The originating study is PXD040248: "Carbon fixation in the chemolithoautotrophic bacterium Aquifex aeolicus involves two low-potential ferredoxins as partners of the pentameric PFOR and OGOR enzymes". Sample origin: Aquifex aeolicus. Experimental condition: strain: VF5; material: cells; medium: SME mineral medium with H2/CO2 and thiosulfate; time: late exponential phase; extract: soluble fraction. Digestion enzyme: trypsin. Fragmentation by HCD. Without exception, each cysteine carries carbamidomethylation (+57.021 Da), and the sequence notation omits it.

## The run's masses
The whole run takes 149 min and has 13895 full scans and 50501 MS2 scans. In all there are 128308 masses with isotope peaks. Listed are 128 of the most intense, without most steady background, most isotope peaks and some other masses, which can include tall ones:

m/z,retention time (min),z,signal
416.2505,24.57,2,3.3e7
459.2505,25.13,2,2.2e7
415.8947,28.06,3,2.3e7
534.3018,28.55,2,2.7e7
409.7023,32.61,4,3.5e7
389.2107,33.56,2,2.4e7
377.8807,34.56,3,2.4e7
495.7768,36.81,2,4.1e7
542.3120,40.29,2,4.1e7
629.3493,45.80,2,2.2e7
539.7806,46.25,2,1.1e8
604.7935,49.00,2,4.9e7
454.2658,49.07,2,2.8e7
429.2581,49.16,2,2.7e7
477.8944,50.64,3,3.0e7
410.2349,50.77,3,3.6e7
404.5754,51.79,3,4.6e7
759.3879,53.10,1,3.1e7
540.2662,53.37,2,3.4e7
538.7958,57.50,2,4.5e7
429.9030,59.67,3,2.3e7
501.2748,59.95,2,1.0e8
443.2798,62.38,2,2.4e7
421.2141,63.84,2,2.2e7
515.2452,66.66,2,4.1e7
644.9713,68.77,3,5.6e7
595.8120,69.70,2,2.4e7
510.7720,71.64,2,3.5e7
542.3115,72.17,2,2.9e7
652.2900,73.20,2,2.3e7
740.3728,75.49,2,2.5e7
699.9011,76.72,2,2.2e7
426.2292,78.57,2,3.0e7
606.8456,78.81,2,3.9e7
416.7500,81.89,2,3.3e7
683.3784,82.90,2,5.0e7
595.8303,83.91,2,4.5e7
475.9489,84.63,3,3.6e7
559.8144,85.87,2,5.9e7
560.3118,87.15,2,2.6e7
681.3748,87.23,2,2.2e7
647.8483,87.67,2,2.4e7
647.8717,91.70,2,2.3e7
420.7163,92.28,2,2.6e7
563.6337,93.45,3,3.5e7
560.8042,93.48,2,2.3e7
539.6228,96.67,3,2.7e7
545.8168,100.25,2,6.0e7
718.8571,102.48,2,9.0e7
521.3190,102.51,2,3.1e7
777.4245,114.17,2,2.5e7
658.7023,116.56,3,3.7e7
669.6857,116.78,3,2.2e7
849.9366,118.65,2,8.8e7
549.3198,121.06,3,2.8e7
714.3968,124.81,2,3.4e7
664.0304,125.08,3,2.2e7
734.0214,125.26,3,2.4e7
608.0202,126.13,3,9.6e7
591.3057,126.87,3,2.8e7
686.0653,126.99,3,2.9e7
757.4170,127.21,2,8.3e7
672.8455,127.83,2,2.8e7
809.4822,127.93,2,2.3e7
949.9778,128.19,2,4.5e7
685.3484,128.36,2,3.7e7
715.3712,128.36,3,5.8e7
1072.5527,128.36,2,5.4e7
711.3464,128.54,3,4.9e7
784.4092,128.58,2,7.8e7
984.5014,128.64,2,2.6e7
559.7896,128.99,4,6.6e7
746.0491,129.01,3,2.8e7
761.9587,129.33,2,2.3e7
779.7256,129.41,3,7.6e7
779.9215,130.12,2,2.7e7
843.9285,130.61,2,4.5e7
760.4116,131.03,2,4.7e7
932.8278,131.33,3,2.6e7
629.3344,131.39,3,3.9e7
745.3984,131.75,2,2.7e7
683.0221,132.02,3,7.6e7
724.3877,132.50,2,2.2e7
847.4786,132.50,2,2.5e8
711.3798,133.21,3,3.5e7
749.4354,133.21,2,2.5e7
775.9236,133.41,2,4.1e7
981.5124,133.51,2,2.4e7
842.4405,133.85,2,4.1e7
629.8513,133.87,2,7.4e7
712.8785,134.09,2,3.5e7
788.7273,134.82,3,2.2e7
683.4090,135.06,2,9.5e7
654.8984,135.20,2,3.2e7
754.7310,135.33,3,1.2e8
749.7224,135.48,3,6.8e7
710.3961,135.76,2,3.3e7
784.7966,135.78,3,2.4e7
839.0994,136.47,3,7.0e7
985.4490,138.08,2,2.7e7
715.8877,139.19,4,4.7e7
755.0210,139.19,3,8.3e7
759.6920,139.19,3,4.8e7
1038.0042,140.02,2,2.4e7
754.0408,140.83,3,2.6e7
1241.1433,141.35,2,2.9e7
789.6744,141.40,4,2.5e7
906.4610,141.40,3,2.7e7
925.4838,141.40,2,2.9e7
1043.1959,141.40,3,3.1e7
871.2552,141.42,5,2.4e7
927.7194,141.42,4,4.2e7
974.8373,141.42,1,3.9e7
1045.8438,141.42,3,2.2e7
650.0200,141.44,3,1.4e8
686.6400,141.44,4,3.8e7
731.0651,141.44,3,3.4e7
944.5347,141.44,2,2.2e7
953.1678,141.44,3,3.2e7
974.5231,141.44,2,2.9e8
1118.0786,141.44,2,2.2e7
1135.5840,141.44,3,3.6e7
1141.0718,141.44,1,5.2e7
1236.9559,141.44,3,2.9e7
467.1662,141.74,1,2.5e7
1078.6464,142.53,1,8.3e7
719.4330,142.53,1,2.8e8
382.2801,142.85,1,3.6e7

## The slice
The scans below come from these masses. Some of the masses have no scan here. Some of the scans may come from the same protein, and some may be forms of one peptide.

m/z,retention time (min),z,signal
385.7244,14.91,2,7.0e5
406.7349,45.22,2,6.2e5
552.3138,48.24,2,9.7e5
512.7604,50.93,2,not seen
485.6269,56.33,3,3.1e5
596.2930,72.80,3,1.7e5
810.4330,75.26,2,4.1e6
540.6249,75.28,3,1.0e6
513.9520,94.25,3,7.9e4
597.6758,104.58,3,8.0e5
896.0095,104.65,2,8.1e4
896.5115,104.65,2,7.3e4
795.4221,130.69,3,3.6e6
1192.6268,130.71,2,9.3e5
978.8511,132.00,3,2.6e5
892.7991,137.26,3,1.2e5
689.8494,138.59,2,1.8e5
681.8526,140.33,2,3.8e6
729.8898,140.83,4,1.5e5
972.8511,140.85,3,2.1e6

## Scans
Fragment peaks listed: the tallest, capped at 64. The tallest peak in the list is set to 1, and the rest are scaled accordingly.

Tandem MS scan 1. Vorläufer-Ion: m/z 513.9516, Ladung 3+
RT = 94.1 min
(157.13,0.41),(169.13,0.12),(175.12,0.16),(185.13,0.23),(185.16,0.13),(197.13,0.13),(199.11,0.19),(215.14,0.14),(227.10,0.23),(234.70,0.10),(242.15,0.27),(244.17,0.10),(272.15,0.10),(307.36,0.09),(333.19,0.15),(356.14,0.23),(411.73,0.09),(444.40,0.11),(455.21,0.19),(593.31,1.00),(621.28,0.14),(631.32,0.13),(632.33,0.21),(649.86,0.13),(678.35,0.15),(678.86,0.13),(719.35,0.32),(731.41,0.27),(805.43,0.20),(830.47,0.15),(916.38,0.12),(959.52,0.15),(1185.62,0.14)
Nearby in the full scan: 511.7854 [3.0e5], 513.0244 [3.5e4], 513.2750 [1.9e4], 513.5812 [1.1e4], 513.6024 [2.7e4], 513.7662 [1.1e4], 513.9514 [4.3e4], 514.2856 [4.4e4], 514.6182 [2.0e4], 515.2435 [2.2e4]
Peak labels:
ion	m/z
a2+	157.13
b2+	185.13
internal-PE-CO	199.11
internal-PE	227.10
b3+	242.15
internal-PEE	356.14
internal-PEEV	455.21
y10++	593.31
y5+	632.33
y11++	649.86
y12++	678.35
y6+	731.41
y7+	830.47
y8+	959.52
y10+	1185.62
Possible sequences:
1. LAGLPEEVVEEARK 99%

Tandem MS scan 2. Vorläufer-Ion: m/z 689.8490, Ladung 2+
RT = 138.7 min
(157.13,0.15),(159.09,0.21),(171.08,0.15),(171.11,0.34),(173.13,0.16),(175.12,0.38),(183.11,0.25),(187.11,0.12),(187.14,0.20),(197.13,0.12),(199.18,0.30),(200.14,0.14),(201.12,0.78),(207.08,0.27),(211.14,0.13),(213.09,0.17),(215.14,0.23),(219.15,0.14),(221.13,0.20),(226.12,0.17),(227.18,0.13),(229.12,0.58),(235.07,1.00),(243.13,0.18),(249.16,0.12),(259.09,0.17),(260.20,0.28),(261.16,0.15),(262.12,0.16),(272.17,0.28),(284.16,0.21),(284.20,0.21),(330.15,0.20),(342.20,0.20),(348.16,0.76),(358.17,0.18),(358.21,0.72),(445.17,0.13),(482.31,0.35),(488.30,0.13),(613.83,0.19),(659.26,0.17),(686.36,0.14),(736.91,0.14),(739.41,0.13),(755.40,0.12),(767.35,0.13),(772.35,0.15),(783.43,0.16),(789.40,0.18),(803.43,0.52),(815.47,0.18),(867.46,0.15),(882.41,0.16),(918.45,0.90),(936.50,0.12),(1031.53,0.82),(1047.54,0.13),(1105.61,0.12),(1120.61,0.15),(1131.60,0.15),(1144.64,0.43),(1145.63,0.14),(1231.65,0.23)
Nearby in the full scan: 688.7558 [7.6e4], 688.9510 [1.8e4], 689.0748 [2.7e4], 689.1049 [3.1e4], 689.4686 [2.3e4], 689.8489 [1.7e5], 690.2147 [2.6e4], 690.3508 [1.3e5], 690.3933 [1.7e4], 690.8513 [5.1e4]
Peak labels:
ion	m/z
W immonium	159.09
b2-CH4SO+	171.08
a2+	207.08
b2+	235.07
y2+	260.20
b3-CH4SO+	284.16
b3-H2O+	330.15
internal-LLD	342.20
b3+	348.16
internal-WEE	445.17
y4+	488.30
y6+	803.43
y7+	918.45
y8+	1031.53
y10+	1231.65
Possible sequences:
1. M[Oxidation]SLLDWEEVLK 99%

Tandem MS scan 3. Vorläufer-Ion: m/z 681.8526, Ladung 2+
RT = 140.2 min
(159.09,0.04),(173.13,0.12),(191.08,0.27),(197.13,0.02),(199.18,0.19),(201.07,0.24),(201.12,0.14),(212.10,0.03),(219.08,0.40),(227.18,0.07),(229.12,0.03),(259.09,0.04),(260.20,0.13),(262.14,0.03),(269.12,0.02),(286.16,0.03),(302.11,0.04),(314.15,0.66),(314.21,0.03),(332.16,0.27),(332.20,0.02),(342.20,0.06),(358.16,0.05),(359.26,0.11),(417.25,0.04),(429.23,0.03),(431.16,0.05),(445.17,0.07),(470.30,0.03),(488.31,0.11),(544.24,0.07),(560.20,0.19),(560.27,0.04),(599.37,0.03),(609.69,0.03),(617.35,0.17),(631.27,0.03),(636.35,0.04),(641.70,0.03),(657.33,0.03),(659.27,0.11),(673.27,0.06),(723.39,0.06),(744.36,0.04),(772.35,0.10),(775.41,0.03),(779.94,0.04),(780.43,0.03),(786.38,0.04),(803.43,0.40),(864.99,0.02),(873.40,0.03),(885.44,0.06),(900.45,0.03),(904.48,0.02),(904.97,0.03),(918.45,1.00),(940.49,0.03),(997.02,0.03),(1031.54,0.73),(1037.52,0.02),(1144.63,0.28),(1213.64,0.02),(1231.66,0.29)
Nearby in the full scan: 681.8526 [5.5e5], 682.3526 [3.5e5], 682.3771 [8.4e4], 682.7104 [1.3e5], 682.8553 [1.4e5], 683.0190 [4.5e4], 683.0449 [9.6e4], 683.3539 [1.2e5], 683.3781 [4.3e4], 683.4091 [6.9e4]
Relative to scan 2, the neutral mass is about 15.99 Da lighter. Shared peaks include scan 2's y2+, y4+, y6+, y7+, y8+ and y10+. Moved by the same mass: scan 2's b2+ to 219.08, b3+ to 332.16.
Peak labels:
ion	m/z
W immonium	159.09
internal-SL-CO	173.13
a2+	191.08
internal-LL-CO	199.18
b2-H2O+	201.07
internal-SL	201.12
b2+	219.08
internal-LL	227.18
internal-LD	229.12
internal-EE	259.09
y2+	260.20
internal-DW	302.11
b3-H2O+	314.15
internal-SLL	314.21
b3+	332.16
internal-LLD	342.20
internal-EEV	358.16
y3+	359.26
internal-SLLD	429.23
internal-DWE	431.16
internal-WEE	445.17
y4-H2O+	470.30
y4+	488.31
internal-LDWE	544.24
internal-DWEE	560.20
b5+	560.27
y5+	617.35
y6+	803.43
y7-H2O+	900.45
y7+	918.45
y8+	1031.54
y9+	1144.63
y10-H2O+	1213.64
y10+	1231.66
Possible sequences:
1. MSLLDWEEVLK 99%

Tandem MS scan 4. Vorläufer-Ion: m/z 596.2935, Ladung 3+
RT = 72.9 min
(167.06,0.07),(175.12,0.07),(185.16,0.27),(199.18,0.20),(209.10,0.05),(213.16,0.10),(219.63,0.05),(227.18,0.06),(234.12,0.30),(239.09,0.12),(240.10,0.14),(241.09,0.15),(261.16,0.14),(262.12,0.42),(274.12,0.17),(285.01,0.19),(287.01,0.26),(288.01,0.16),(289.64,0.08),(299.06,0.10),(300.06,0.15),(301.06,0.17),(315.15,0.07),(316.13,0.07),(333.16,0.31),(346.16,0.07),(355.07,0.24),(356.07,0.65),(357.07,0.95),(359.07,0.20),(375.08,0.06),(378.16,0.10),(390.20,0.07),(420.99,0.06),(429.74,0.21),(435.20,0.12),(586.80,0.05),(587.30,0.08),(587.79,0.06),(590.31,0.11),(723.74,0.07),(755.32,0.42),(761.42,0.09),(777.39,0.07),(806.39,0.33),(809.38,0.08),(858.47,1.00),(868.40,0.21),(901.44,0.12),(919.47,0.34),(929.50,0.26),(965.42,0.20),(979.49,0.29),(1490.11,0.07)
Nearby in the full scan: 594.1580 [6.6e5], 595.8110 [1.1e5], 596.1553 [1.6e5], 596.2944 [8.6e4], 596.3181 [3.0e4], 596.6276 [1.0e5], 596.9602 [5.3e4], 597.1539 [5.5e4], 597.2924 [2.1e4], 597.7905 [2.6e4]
Peak labels:
ion	m/z
b2+	209.10
y2+	261.16
b7++	378.16
y5+	590.31
b7+	755.32
y7+	806.39
b8+	868.40
y8+	919.47
Possible sequences:
1. AHGVEM[Oxidation]NLLSEESINK 90%

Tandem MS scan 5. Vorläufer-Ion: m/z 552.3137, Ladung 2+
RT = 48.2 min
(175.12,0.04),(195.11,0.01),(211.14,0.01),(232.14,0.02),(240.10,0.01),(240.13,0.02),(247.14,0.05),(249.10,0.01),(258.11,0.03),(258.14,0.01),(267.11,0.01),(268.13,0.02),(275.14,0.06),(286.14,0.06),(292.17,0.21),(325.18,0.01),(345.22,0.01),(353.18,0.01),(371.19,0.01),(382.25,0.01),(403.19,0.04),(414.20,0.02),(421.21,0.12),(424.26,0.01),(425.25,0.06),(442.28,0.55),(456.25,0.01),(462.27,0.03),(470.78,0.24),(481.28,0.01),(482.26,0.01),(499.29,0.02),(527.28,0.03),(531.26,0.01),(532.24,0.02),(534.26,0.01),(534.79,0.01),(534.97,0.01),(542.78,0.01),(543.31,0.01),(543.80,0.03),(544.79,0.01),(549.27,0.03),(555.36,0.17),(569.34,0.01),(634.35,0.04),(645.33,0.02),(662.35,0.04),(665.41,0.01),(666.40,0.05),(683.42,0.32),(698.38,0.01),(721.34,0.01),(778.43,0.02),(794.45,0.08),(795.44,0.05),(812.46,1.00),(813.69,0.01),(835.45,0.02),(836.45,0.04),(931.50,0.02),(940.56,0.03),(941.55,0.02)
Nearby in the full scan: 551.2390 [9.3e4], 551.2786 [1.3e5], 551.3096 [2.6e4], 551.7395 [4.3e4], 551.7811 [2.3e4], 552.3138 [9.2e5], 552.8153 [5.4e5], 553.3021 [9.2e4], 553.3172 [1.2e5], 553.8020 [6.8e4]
Peak labels:
ion	m/z
y1+	175.12
internal-IP	211.14
y2+	232.14
internal-EQ-H2O	240.10
internal-KE-H2O	240.13
internal-EQ	258.11
internal-KE	258.14
b4++	275.14
b2+	292.17
y3+	345.22
internal-EQI-H2O	353.18
internal-EQI	371.19
b3-H2O+	403.19
b3+	421.21
y4-H2O+	424.26
y4-NH3+	425.25
y4+	442.28
b8-H2O++	456.25
y8-NH3++	462.27
y8++	470.78
internal-KEQI	499.29
b4-H2O+	531.26
b4-NH3+	532.24
precursor-H2O++	543.31
precursor-NH3++	543.80
b4+	549.27
y5+	555.36
a5+	634.35
b5-NH3+	645.33
b5+	662.35
y6-NH3+	666.40
y6+	683.42
y7-H2O+	794.45
y7-NH3+	795.44
y7+	812.46
y8+	940.56
Possible sequences:
1. YKEQIPLGR 99%

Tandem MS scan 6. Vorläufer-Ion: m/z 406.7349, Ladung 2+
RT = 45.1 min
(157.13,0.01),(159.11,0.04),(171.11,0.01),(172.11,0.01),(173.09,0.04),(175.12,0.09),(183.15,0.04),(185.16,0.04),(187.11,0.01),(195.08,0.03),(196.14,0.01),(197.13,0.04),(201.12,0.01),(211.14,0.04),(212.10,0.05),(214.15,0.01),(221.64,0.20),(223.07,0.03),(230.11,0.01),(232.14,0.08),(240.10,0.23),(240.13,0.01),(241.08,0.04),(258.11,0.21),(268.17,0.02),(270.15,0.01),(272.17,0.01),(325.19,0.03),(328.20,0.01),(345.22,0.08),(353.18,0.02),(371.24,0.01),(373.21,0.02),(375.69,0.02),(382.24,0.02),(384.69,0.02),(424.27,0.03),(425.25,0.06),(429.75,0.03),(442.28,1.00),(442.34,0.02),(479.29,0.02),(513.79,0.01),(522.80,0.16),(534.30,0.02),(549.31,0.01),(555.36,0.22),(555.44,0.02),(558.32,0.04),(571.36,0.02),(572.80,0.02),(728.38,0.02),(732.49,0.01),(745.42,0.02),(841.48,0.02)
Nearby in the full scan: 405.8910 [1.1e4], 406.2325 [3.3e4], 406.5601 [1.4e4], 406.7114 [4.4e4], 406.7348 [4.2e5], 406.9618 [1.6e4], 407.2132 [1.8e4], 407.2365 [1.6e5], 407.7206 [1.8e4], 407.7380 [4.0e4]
Against scan 5, the neutral mass is about 291.16 Da lighter. The peaks in common include that scan's y1+, y2+, y3+, y4+ and y5+. Shifted by that mass: that scan's b4+ to 258.11 (b2+ here).
Peak labels:
ion	m/z
internal-LG	171.11
y1+	175.12
internal-IP-CO	183.15
internal-IP	211.14
y4++	221.64
a2+	230.11
y2+	232.14
b2-H2O+	240.10
b2-NH3+	241.08
b2+	258.11
internal-PLG	268.17
y3-NH3+	328.20
y3+	345.22
b3-H2O+	353.18
y4-H2O+	424.27
y4-NH3+	425.25
y4+	442.28
y5+	555.36
Possible sequences:
1. EQIPLGR 99%

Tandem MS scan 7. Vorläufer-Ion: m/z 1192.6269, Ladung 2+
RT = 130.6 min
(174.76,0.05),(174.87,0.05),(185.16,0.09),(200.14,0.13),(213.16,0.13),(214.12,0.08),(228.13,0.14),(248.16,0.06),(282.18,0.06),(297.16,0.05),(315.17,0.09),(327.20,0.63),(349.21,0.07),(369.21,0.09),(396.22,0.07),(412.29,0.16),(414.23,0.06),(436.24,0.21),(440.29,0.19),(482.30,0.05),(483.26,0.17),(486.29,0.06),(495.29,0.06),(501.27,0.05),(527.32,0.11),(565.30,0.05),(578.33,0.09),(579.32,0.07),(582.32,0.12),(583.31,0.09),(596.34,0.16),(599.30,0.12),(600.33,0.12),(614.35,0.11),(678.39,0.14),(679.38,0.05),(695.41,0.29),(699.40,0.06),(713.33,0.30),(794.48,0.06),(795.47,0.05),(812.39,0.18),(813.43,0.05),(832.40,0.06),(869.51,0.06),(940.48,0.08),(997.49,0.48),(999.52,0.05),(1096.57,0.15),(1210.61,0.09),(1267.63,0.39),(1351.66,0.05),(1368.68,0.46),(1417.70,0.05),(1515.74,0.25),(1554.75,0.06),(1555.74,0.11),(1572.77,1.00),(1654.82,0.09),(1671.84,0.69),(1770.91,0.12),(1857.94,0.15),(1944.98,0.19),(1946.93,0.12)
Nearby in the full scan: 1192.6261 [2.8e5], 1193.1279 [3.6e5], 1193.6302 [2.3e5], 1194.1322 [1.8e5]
Peak labels:
ion	m/z
a2+	185.16
internal-NI-CO	200.14
b2+	213.16
internal-VN	214.12
internal-NI	228.13
y2+	248.16
internal-NIS-H2O	297.16
internal-NIS	315.17
b3+	327.20
y3+	349.21
a4+	412.29
internal-VNIS	414.23
y4+	436.24
b4+	440.29
b5+	527.32
b6-H2O+	596.34
y5+	599.30
b6+	614.35
b7-H2O+	695.41
b8-H2O+	794.48
b8-NH3+	795.47
b9+	869.51
y8+	940.48
y9+	997.49
y10+	1096.57
y11+	1210.61
y12+	1267.63
y13+	1368.68
y14+	1515.74
y15-H2O+	1554.75
y15-NH3+	1555.74
y15+	1572.77
y16-NH3+	1654.82
y16+	1671.84
y17+	1770.91
y18+	1857.94
y19+	1944.98
Possible sequences:
1. IVNISSVVGFTGNVGQVNYSTTK 99%

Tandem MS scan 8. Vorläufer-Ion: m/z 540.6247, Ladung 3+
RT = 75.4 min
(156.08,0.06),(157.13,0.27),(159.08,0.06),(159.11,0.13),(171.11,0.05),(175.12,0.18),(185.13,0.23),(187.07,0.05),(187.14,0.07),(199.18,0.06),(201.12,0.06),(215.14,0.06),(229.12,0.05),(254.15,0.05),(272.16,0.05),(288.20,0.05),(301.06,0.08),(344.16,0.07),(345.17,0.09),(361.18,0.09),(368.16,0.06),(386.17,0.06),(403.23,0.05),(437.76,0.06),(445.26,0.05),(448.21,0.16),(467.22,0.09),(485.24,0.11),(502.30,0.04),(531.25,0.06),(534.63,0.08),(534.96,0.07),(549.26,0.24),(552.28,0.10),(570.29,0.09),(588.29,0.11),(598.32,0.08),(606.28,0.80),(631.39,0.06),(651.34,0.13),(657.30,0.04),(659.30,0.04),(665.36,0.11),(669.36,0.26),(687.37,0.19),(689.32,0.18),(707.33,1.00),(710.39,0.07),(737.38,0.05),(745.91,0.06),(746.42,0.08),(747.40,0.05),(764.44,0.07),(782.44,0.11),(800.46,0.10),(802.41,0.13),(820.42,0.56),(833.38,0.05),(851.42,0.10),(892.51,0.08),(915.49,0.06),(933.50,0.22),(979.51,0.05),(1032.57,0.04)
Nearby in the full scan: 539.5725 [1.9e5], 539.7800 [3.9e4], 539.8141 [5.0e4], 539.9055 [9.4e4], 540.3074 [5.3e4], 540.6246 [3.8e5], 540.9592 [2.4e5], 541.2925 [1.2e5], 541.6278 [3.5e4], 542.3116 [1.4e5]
Peak labels:
ion	m/z
a2+	157.13
internal-AS	159.08
y1+	175.12
b2+	185.13
internal-GE	187.07
internal-IT-CO	187.14
internal-TV	201.12
internal-IT	215.14
b3-H2O+	254.15
b3+	272.16
y3-NH3+	344.16
y7-H2O++	345.17
y3+	361.18
y4+	448.21
y5-H2O+	531.25
y5+	549.26
b7-H2O+	570.29
y6+	606.28
b8-H2O+	669.36
b8+	687.37
y7-H2O+	689.32
y7+	707.33
b9-H2O+	782.44
b9+	800.46
y8-H2O+	802.41
y8+	820.42
y9-H2O+	915.49
y9+	933.50
y10+	1032.57
Possible sequences:
1. LASAGSTVIITGTSGER 99%

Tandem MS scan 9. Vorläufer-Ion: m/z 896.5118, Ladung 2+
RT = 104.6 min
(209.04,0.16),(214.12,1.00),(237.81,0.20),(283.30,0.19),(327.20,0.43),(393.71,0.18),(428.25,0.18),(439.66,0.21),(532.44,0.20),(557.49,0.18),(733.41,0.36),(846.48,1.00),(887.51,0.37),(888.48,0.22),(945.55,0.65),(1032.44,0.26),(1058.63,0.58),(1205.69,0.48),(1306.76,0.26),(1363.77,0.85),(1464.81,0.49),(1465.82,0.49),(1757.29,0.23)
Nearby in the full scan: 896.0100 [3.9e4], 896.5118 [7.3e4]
Peak labels:
ion	m/z
b2+	214.12
b3+	327.20
b4+	428.25
b8+	846.48
precursor-NH3++	887.51
b9+	945.55
y9+	1058.63
y10+	1205.69
y11+	1306.76
y12+	1363.77
y13+	1464.81
y13+ isotope	1465.82
Possible sequences:
1. VNLTGTFLVTQNSLRK with an M+1 precursor 99%

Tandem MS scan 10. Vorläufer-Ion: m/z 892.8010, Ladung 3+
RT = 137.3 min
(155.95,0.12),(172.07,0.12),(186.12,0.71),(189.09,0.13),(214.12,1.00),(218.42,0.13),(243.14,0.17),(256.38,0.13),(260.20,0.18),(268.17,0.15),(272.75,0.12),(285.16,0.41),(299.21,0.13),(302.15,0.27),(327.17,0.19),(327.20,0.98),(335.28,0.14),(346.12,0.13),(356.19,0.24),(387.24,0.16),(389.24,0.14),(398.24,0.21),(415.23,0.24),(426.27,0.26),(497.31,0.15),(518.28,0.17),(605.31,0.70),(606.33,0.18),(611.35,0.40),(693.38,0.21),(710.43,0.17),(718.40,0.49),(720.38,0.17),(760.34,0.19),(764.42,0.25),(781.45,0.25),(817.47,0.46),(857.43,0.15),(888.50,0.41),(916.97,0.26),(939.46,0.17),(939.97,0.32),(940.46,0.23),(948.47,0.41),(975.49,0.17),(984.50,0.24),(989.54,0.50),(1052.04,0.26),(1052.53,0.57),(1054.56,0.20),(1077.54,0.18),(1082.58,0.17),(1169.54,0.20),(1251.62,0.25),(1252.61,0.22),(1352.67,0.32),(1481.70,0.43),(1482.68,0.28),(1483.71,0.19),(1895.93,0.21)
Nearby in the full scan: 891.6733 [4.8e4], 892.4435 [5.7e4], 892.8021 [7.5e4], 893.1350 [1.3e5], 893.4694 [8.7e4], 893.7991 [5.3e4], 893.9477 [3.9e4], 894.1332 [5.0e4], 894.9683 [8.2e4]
Peak labels:
ion	m/z
a2+	186.12
b2+	214.12
internal-IE	243.14
y2+	260.20
internal-VAP	268.17
internal-VNA	285.16
a3+	299.21
internal-PGF	302.15
b3+	327.20
internal-ETD	346.12
internal-NAVA	356.19
y3+	389.24
internal-LVNA	398.24
internal-PGFI	415.23
b4+	426.27
y4+	518.28
y5+	605.31
b6+	611.35
b7-NH3+	693.38
b7+	710.43
y6+	718.40
b8-NH3+	764.42
b8+	781.45
y7+	817.47
y8+	888.50
y17-H2O++	939.46
y17-H2O++ isotope	939.97
y17++	948.47
y9+	989.54
b11+	1082.58
y11+	1251.62
y12+	1352.67
y13+	1481.70
y17+	1895.93
Possible sequences:
1. NVLVNAVAPGFIETDM[Oxidation]TAVLSEEIK 99%

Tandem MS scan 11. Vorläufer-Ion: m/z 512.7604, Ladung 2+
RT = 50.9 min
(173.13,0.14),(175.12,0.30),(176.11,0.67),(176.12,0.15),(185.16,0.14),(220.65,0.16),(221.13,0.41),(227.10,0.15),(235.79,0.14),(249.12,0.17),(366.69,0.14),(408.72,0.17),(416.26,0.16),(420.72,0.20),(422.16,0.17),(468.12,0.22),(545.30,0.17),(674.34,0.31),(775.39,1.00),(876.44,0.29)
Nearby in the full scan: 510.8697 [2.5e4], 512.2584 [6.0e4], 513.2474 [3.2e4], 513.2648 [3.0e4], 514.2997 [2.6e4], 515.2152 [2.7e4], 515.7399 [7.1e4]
Peak labels:
ion	m/z
y1+	175.12
a2+	221.13
b2+	249.12
y3+	416.26
y4+	545.30
y5+	674.34
y6+	775.39
y7+	876.44
Possible sequences:
1. FTTEELQR with an M+1 precursor 99%

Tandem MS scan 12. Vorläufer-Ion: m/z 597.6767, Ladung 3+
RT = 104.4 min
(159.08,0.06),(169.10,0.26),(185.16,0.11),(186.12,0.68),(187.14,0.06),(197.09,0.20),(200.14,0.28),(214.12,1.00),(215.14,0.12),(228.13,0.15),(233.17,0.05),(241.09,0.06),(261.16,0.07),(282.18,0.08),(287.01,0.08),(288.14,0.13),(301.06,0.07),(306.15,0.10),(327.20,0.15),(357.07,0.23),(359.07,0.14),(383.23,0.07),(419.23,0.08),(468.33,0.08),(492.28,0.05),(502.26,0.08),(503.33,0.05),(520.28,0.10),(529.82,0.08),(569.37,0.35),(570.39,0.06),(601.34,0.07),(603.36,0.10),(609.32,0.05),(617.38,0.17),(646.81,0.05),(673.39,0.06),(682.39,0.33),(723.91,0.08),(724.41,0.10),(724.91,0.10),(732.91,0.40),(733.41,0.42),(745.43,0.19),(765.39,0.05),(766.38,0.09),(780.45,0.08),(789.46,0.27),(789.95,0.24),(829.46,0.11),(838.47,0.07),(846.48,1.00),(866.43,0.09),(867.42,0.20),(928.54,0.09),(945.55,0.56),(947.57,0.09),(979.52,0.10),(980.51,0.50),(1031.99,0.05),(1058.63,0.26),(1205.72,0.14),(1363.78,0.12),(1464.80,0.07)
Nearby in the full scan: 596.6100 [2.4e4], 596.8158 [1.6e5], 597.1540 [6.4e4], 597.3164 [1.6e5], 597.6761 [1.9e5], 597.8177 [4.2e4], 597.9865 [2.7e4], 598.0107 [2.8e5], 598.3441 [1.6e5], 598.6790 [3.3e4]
Peak labels:
ion	m/z
internal-TG	159.08
a2+	186.12
internal-LT-CO	187.14
b2-NH3+	197.09
y3-NH3++	200.14
b2+	214.12
internal-LT	215.14
internal-NL	228.13
internal-FL-CO	233.17
internal-FL	261.16
internal-GTF-H2O	288.14
internal-GTF	306.15
b3+	327.20
internal-GTFL	419.23
y4+	503.33
y9++	529.82
y10++	603.36
y5+	617.38
y12-H2O++	673.39
y12++	682.39
y13-H2O++	723.91
y13-NH3++	724.41
y13-NH3++ isotope	724.91
y13++	732.91
y13++ isotope	733.41
y6+	745.43
y14-H2O++	780.45
y14++	789.46
y7-NH3+	829.46
b8+	846.48
y8-NH3+	928.54
b9+	945.55
y9+	1058.63
y10+	1205.72
y12+	1363.78
y13+	1464.80
Possible sequences:
1. VNLTGTFLVTQNSLRK 99%

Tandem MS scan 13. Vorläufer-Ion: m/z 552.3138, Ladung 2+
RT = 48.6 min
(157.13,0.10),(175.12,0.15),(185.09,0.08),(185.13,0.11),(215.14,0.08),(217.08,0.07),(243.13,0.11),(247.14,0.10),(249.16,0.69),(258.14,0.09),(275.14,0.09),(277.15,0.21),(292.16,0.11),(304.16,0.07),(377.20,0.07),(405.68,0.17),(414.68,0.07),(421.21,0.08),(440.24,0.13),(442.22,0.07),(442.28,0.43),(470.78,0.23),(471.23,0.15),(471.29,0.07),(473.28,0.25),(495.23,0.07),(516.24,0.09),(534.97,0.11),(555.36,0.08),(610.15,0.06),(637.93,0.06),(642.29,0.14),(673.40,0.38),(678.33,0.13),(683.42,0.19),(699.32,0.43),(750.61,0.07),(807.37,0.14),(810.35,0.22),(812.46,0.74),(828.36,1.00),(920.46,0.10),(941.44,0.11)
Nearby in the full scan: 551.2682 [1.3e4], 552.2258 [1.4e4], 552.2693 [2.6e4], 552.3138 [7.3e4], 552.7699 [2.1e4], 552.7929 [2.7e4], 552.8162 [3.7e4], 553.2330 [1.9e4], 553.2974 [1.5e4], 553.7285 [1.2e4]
The same precursor as scan 5 and at about the same time. Shared peaks include scan 5's b3+, b4++, y1+, y4+, y5+, y6+, y7+ and y8++.
Peak labels:
ion	m/z
y1+	175.12
b4++	275.14
b2+	292.16
b3+	421.21
y4+	442.28
y8++	470.78
y5+	555.36
y6+	683.42
y7+	812.46
Possible sequences:
1. YKEQIPLGR 99%

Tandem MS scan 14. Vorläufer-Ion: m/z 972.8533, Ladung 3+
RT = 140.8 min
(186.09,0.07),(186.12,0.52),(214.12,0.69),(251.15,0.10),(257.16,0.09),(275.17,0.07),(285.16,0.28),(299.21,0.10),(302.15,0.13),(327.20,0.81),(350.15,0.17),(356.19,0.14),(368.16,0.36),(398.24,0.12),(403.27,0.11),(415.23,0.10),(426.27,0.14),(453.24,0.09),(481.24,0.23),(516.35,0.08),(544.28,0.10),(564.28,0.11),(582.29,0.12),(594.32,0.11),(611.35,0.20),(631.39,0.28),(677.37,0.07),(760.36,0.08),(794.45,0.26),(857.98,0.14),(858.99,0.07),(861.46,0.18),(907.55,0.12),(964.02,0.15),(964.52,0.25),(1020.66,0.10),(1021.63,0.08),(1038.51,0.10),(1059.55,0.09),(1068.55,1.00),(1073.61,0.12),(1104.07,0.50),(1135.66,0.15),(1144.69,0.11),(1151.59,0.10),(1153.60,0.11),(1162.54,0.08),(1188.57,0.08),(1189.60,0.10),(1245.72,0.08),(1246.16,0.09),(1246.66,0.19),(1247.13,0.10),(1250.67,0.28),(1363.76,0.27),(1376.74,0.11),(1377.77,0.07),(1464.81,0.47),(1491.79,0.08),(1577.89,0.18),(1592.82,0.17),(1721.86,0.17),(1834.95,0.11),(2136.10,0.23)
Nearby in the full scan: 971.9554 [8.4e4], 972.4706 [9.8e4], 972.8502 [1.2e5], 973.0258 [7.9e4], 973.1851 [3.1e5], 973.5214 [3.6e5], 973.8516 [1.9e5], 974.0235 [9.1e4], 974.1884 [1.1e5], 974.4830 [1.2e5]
Against scan 10, the neutral mass is about 240.16 Da heavier. The peaks in common include that scan's b2+, b3+, b4+ and b6+. Moved by the same mass, divided by the ion's charge: that scan's y11+ to 1491.79 (y13+ here), y12+ to 1592.82 (y14+ here), y13+ to 1721.86 (y15+ here), y17+ to 2136.10 (y19+ here), y17++ to 1068.55 (y19++ here).
Peak labels:
ion	m/z
internal-NA	186.09
a2+	186.12
b2+	214.12
y2-H2O+	257.16
y2+	275.17
internal-VNA	285.16
a3+	299.21
internal-PGF	302.15
b3+	327.20
internal-NAVA	356.19
internal-LVNA	398.24
y3+	403.27
internal-PGFI	415.23
b4+	426.27
y4+	516.35
internal-PGFIE	544.28
b6-NH3+	594.32
b6+	611.35
y7+	861.46
y19-H2O++	1059.55
y19++	1068.55
y9+	1073.61
y20++	1104.07
y21++	1153.60
y11+	1245.72
y23++	1246.16
y23++ isotope	1246.66
y12+	1376.74
y13+	1491.79
y14+	1592.82
y15+	1721.86
y16+	1834.95
y19+	2136.10
Possible sequences:
1. NVLVNAVAPGFIETDMTAVLSEEIKQK 99%

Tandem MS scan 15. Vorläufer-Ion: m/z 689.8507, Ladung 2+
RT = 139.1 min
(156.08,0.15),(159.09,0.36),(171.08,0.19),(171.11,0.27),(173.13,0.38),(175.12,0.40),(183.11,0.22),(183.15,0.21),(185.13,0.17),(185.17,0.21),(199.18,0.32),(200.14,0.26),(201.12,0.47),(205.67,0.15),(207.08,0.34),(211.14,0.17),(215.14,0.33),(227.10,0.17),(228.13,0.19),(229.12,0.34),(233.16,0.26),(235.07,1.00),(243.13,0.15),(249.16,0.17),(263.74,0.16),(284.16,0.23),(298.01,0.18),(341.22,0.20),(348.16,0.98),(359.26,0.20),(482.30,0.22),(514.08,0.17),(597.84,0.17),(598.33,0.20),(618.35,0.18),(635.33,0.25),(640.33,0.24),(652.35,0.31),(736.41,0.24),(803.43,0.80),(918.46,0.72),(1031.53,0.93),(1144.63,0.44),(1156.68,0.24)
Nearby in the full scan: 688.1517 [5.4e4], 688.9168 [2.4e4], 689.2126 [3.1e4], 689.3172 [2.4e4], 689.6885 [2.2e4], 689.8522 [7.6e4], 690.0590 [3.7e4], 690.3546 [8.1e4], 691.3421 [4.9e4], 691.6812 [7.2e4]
Same precursor as scan 2 and at about the same time. Recurring here: that scan's b2+, b3+, y6+, y7+ and y8+.
Peak labels:
ion	m/z
W immonium	159.09
b2-CH4SO+	171.08
internal-SL-CO	173.13
internal-SL-H2O	183.11
internal-SL	201.12
a2+	207.08
internal-LD	229.12
b2+	235.07
b3-CH4SO+	284.16
b3+	348.16
y3+	359.26
y6+	803.43
y7+	918.46
y8+	1031.53
y9+	1144.63
Possible sequences:
1. M[Oxidation]SLLDWEEVLK 98%

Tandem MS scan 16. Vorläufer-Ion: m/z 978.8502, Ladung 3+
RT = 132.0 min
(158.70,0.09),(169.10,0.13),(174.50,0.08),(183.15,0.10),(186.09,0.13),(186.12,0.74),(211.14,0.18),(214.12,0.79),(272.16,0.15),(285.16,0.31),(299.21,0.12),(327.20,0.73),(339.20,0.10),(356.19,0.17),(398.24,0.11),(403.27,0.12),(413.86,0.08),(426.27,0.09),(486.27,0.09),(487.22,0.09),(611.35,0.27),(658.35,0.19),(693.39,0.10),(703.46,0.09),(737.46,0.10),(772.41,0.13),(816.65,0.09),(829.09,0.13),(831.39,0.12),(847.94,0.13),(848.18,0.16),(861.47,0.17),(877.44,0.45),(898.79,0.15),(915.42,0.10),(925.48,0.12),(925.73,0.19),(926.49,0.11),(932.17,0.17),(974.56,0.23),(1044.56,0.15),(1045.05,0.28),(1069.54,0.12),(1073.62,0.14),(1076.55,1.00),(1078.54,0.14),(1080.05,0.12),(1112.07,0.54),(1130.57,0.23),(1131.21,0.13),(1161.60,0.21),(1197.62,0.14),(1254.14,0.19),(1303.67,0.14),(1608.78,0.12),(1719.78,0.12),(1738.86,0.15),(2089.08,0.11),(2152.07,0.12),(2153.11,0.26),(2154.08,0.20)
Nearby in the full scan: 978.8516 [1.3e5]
Peak labels:
ion	m/z
internal-AP	169.10
internal-NA	186.09
a2+	186.12
b2+	214.12
internal-TAV	272.16
internal-VNA	285.16
a3+	299.21
b3+	327.20
internal-AVAP	339.20
internal-NAVA	356.19
internal-LVNA	398.24
y3+	403.27
b4+	426.27
b6+	611.35
b7-NH3+	693.39
y7+	861.47
y8+	974.56
y9+	1073.62
y19++	1076.55
y20++	1112.07
y21++	1161.60
y23++	1254.14
y24++	1303.67
y19+	2152.07
Possible sequences:
1. NVLVNAVAPGFIETDM[Oxidation]TAVLSEEIKQK with an M+2 precursor 90%

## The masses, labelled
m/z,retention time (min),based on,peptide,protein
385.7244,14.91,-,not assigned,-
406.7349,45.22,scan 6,EQIPLGR,fabG
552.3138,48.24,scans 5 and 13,YKEQIPLGR,fabG
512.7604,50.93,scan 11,FTTEELQR with an M+1 precursor,mutS
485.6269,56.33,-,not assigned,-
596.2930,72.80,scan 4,AHGVEM[Oxidation]NLLSEESINK,fabG
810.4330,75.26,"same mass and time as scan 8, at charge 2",LASAGSTVIITGTSGER,fabG
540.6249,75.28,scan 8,LASAGSTVIITGTSGER,fabG
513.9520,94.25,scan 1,LAGLPEEVVEEARK,mutS
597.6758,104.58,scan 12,VNLTGTFLVTQNSLRK,fabG
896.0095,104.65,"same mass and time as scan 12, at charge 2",VNLTGTFLVTQNSLRK,fabG
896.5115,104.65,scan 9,VNLTGTFLVTQNSLRK with an M+1 precursor,fabG
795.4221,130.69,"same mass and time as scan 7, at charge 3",IVNISSVVGFTGNVGQVNYSTTK,fabG
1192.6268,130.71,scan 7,IVNISSVVGFTGNVGQVNYSTTK,fabG
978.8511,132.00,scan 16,NVLVNAVAPGFIETDM[Oxidation]TAVLSEEIKQK with an M+2 precursor,fabG
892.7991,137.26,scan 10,NVLVNAVAPGFIETDM[Oxidation]TAVLSEEIK,fabG
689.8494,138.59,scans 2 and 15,M[Oxidation]SLLDWEEVLK,fabG
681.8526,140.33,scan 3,MSLLDWEEVLK,fabG
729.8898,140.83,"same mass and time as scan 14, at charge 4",NVLVNAVAPGFIETDMTAVLSEEIKQK,fabG
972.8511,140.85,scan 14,NVLVNAVAPGFIETDMTAVLSEEIKQK,fabG

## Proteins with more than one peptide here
- Scans 1 and 11: 2 peptides of DNA mismatch repair protein MutS (mutS, O66652). These scans cover residues 495-502 and 771-784 of its 859 residues.
- Scans 2, 3, 4, 5, 6, 7, 8, 9, 10, 12, 13, 14, 15 and 16: 9 peptides of 3-oxoacyl-[acyl-carrier-protein] reductase FabG (fabG, O67610). These scans cover residues 27-43, 59-74, 104-130, 139-161 and 179-214 of its 248 residues.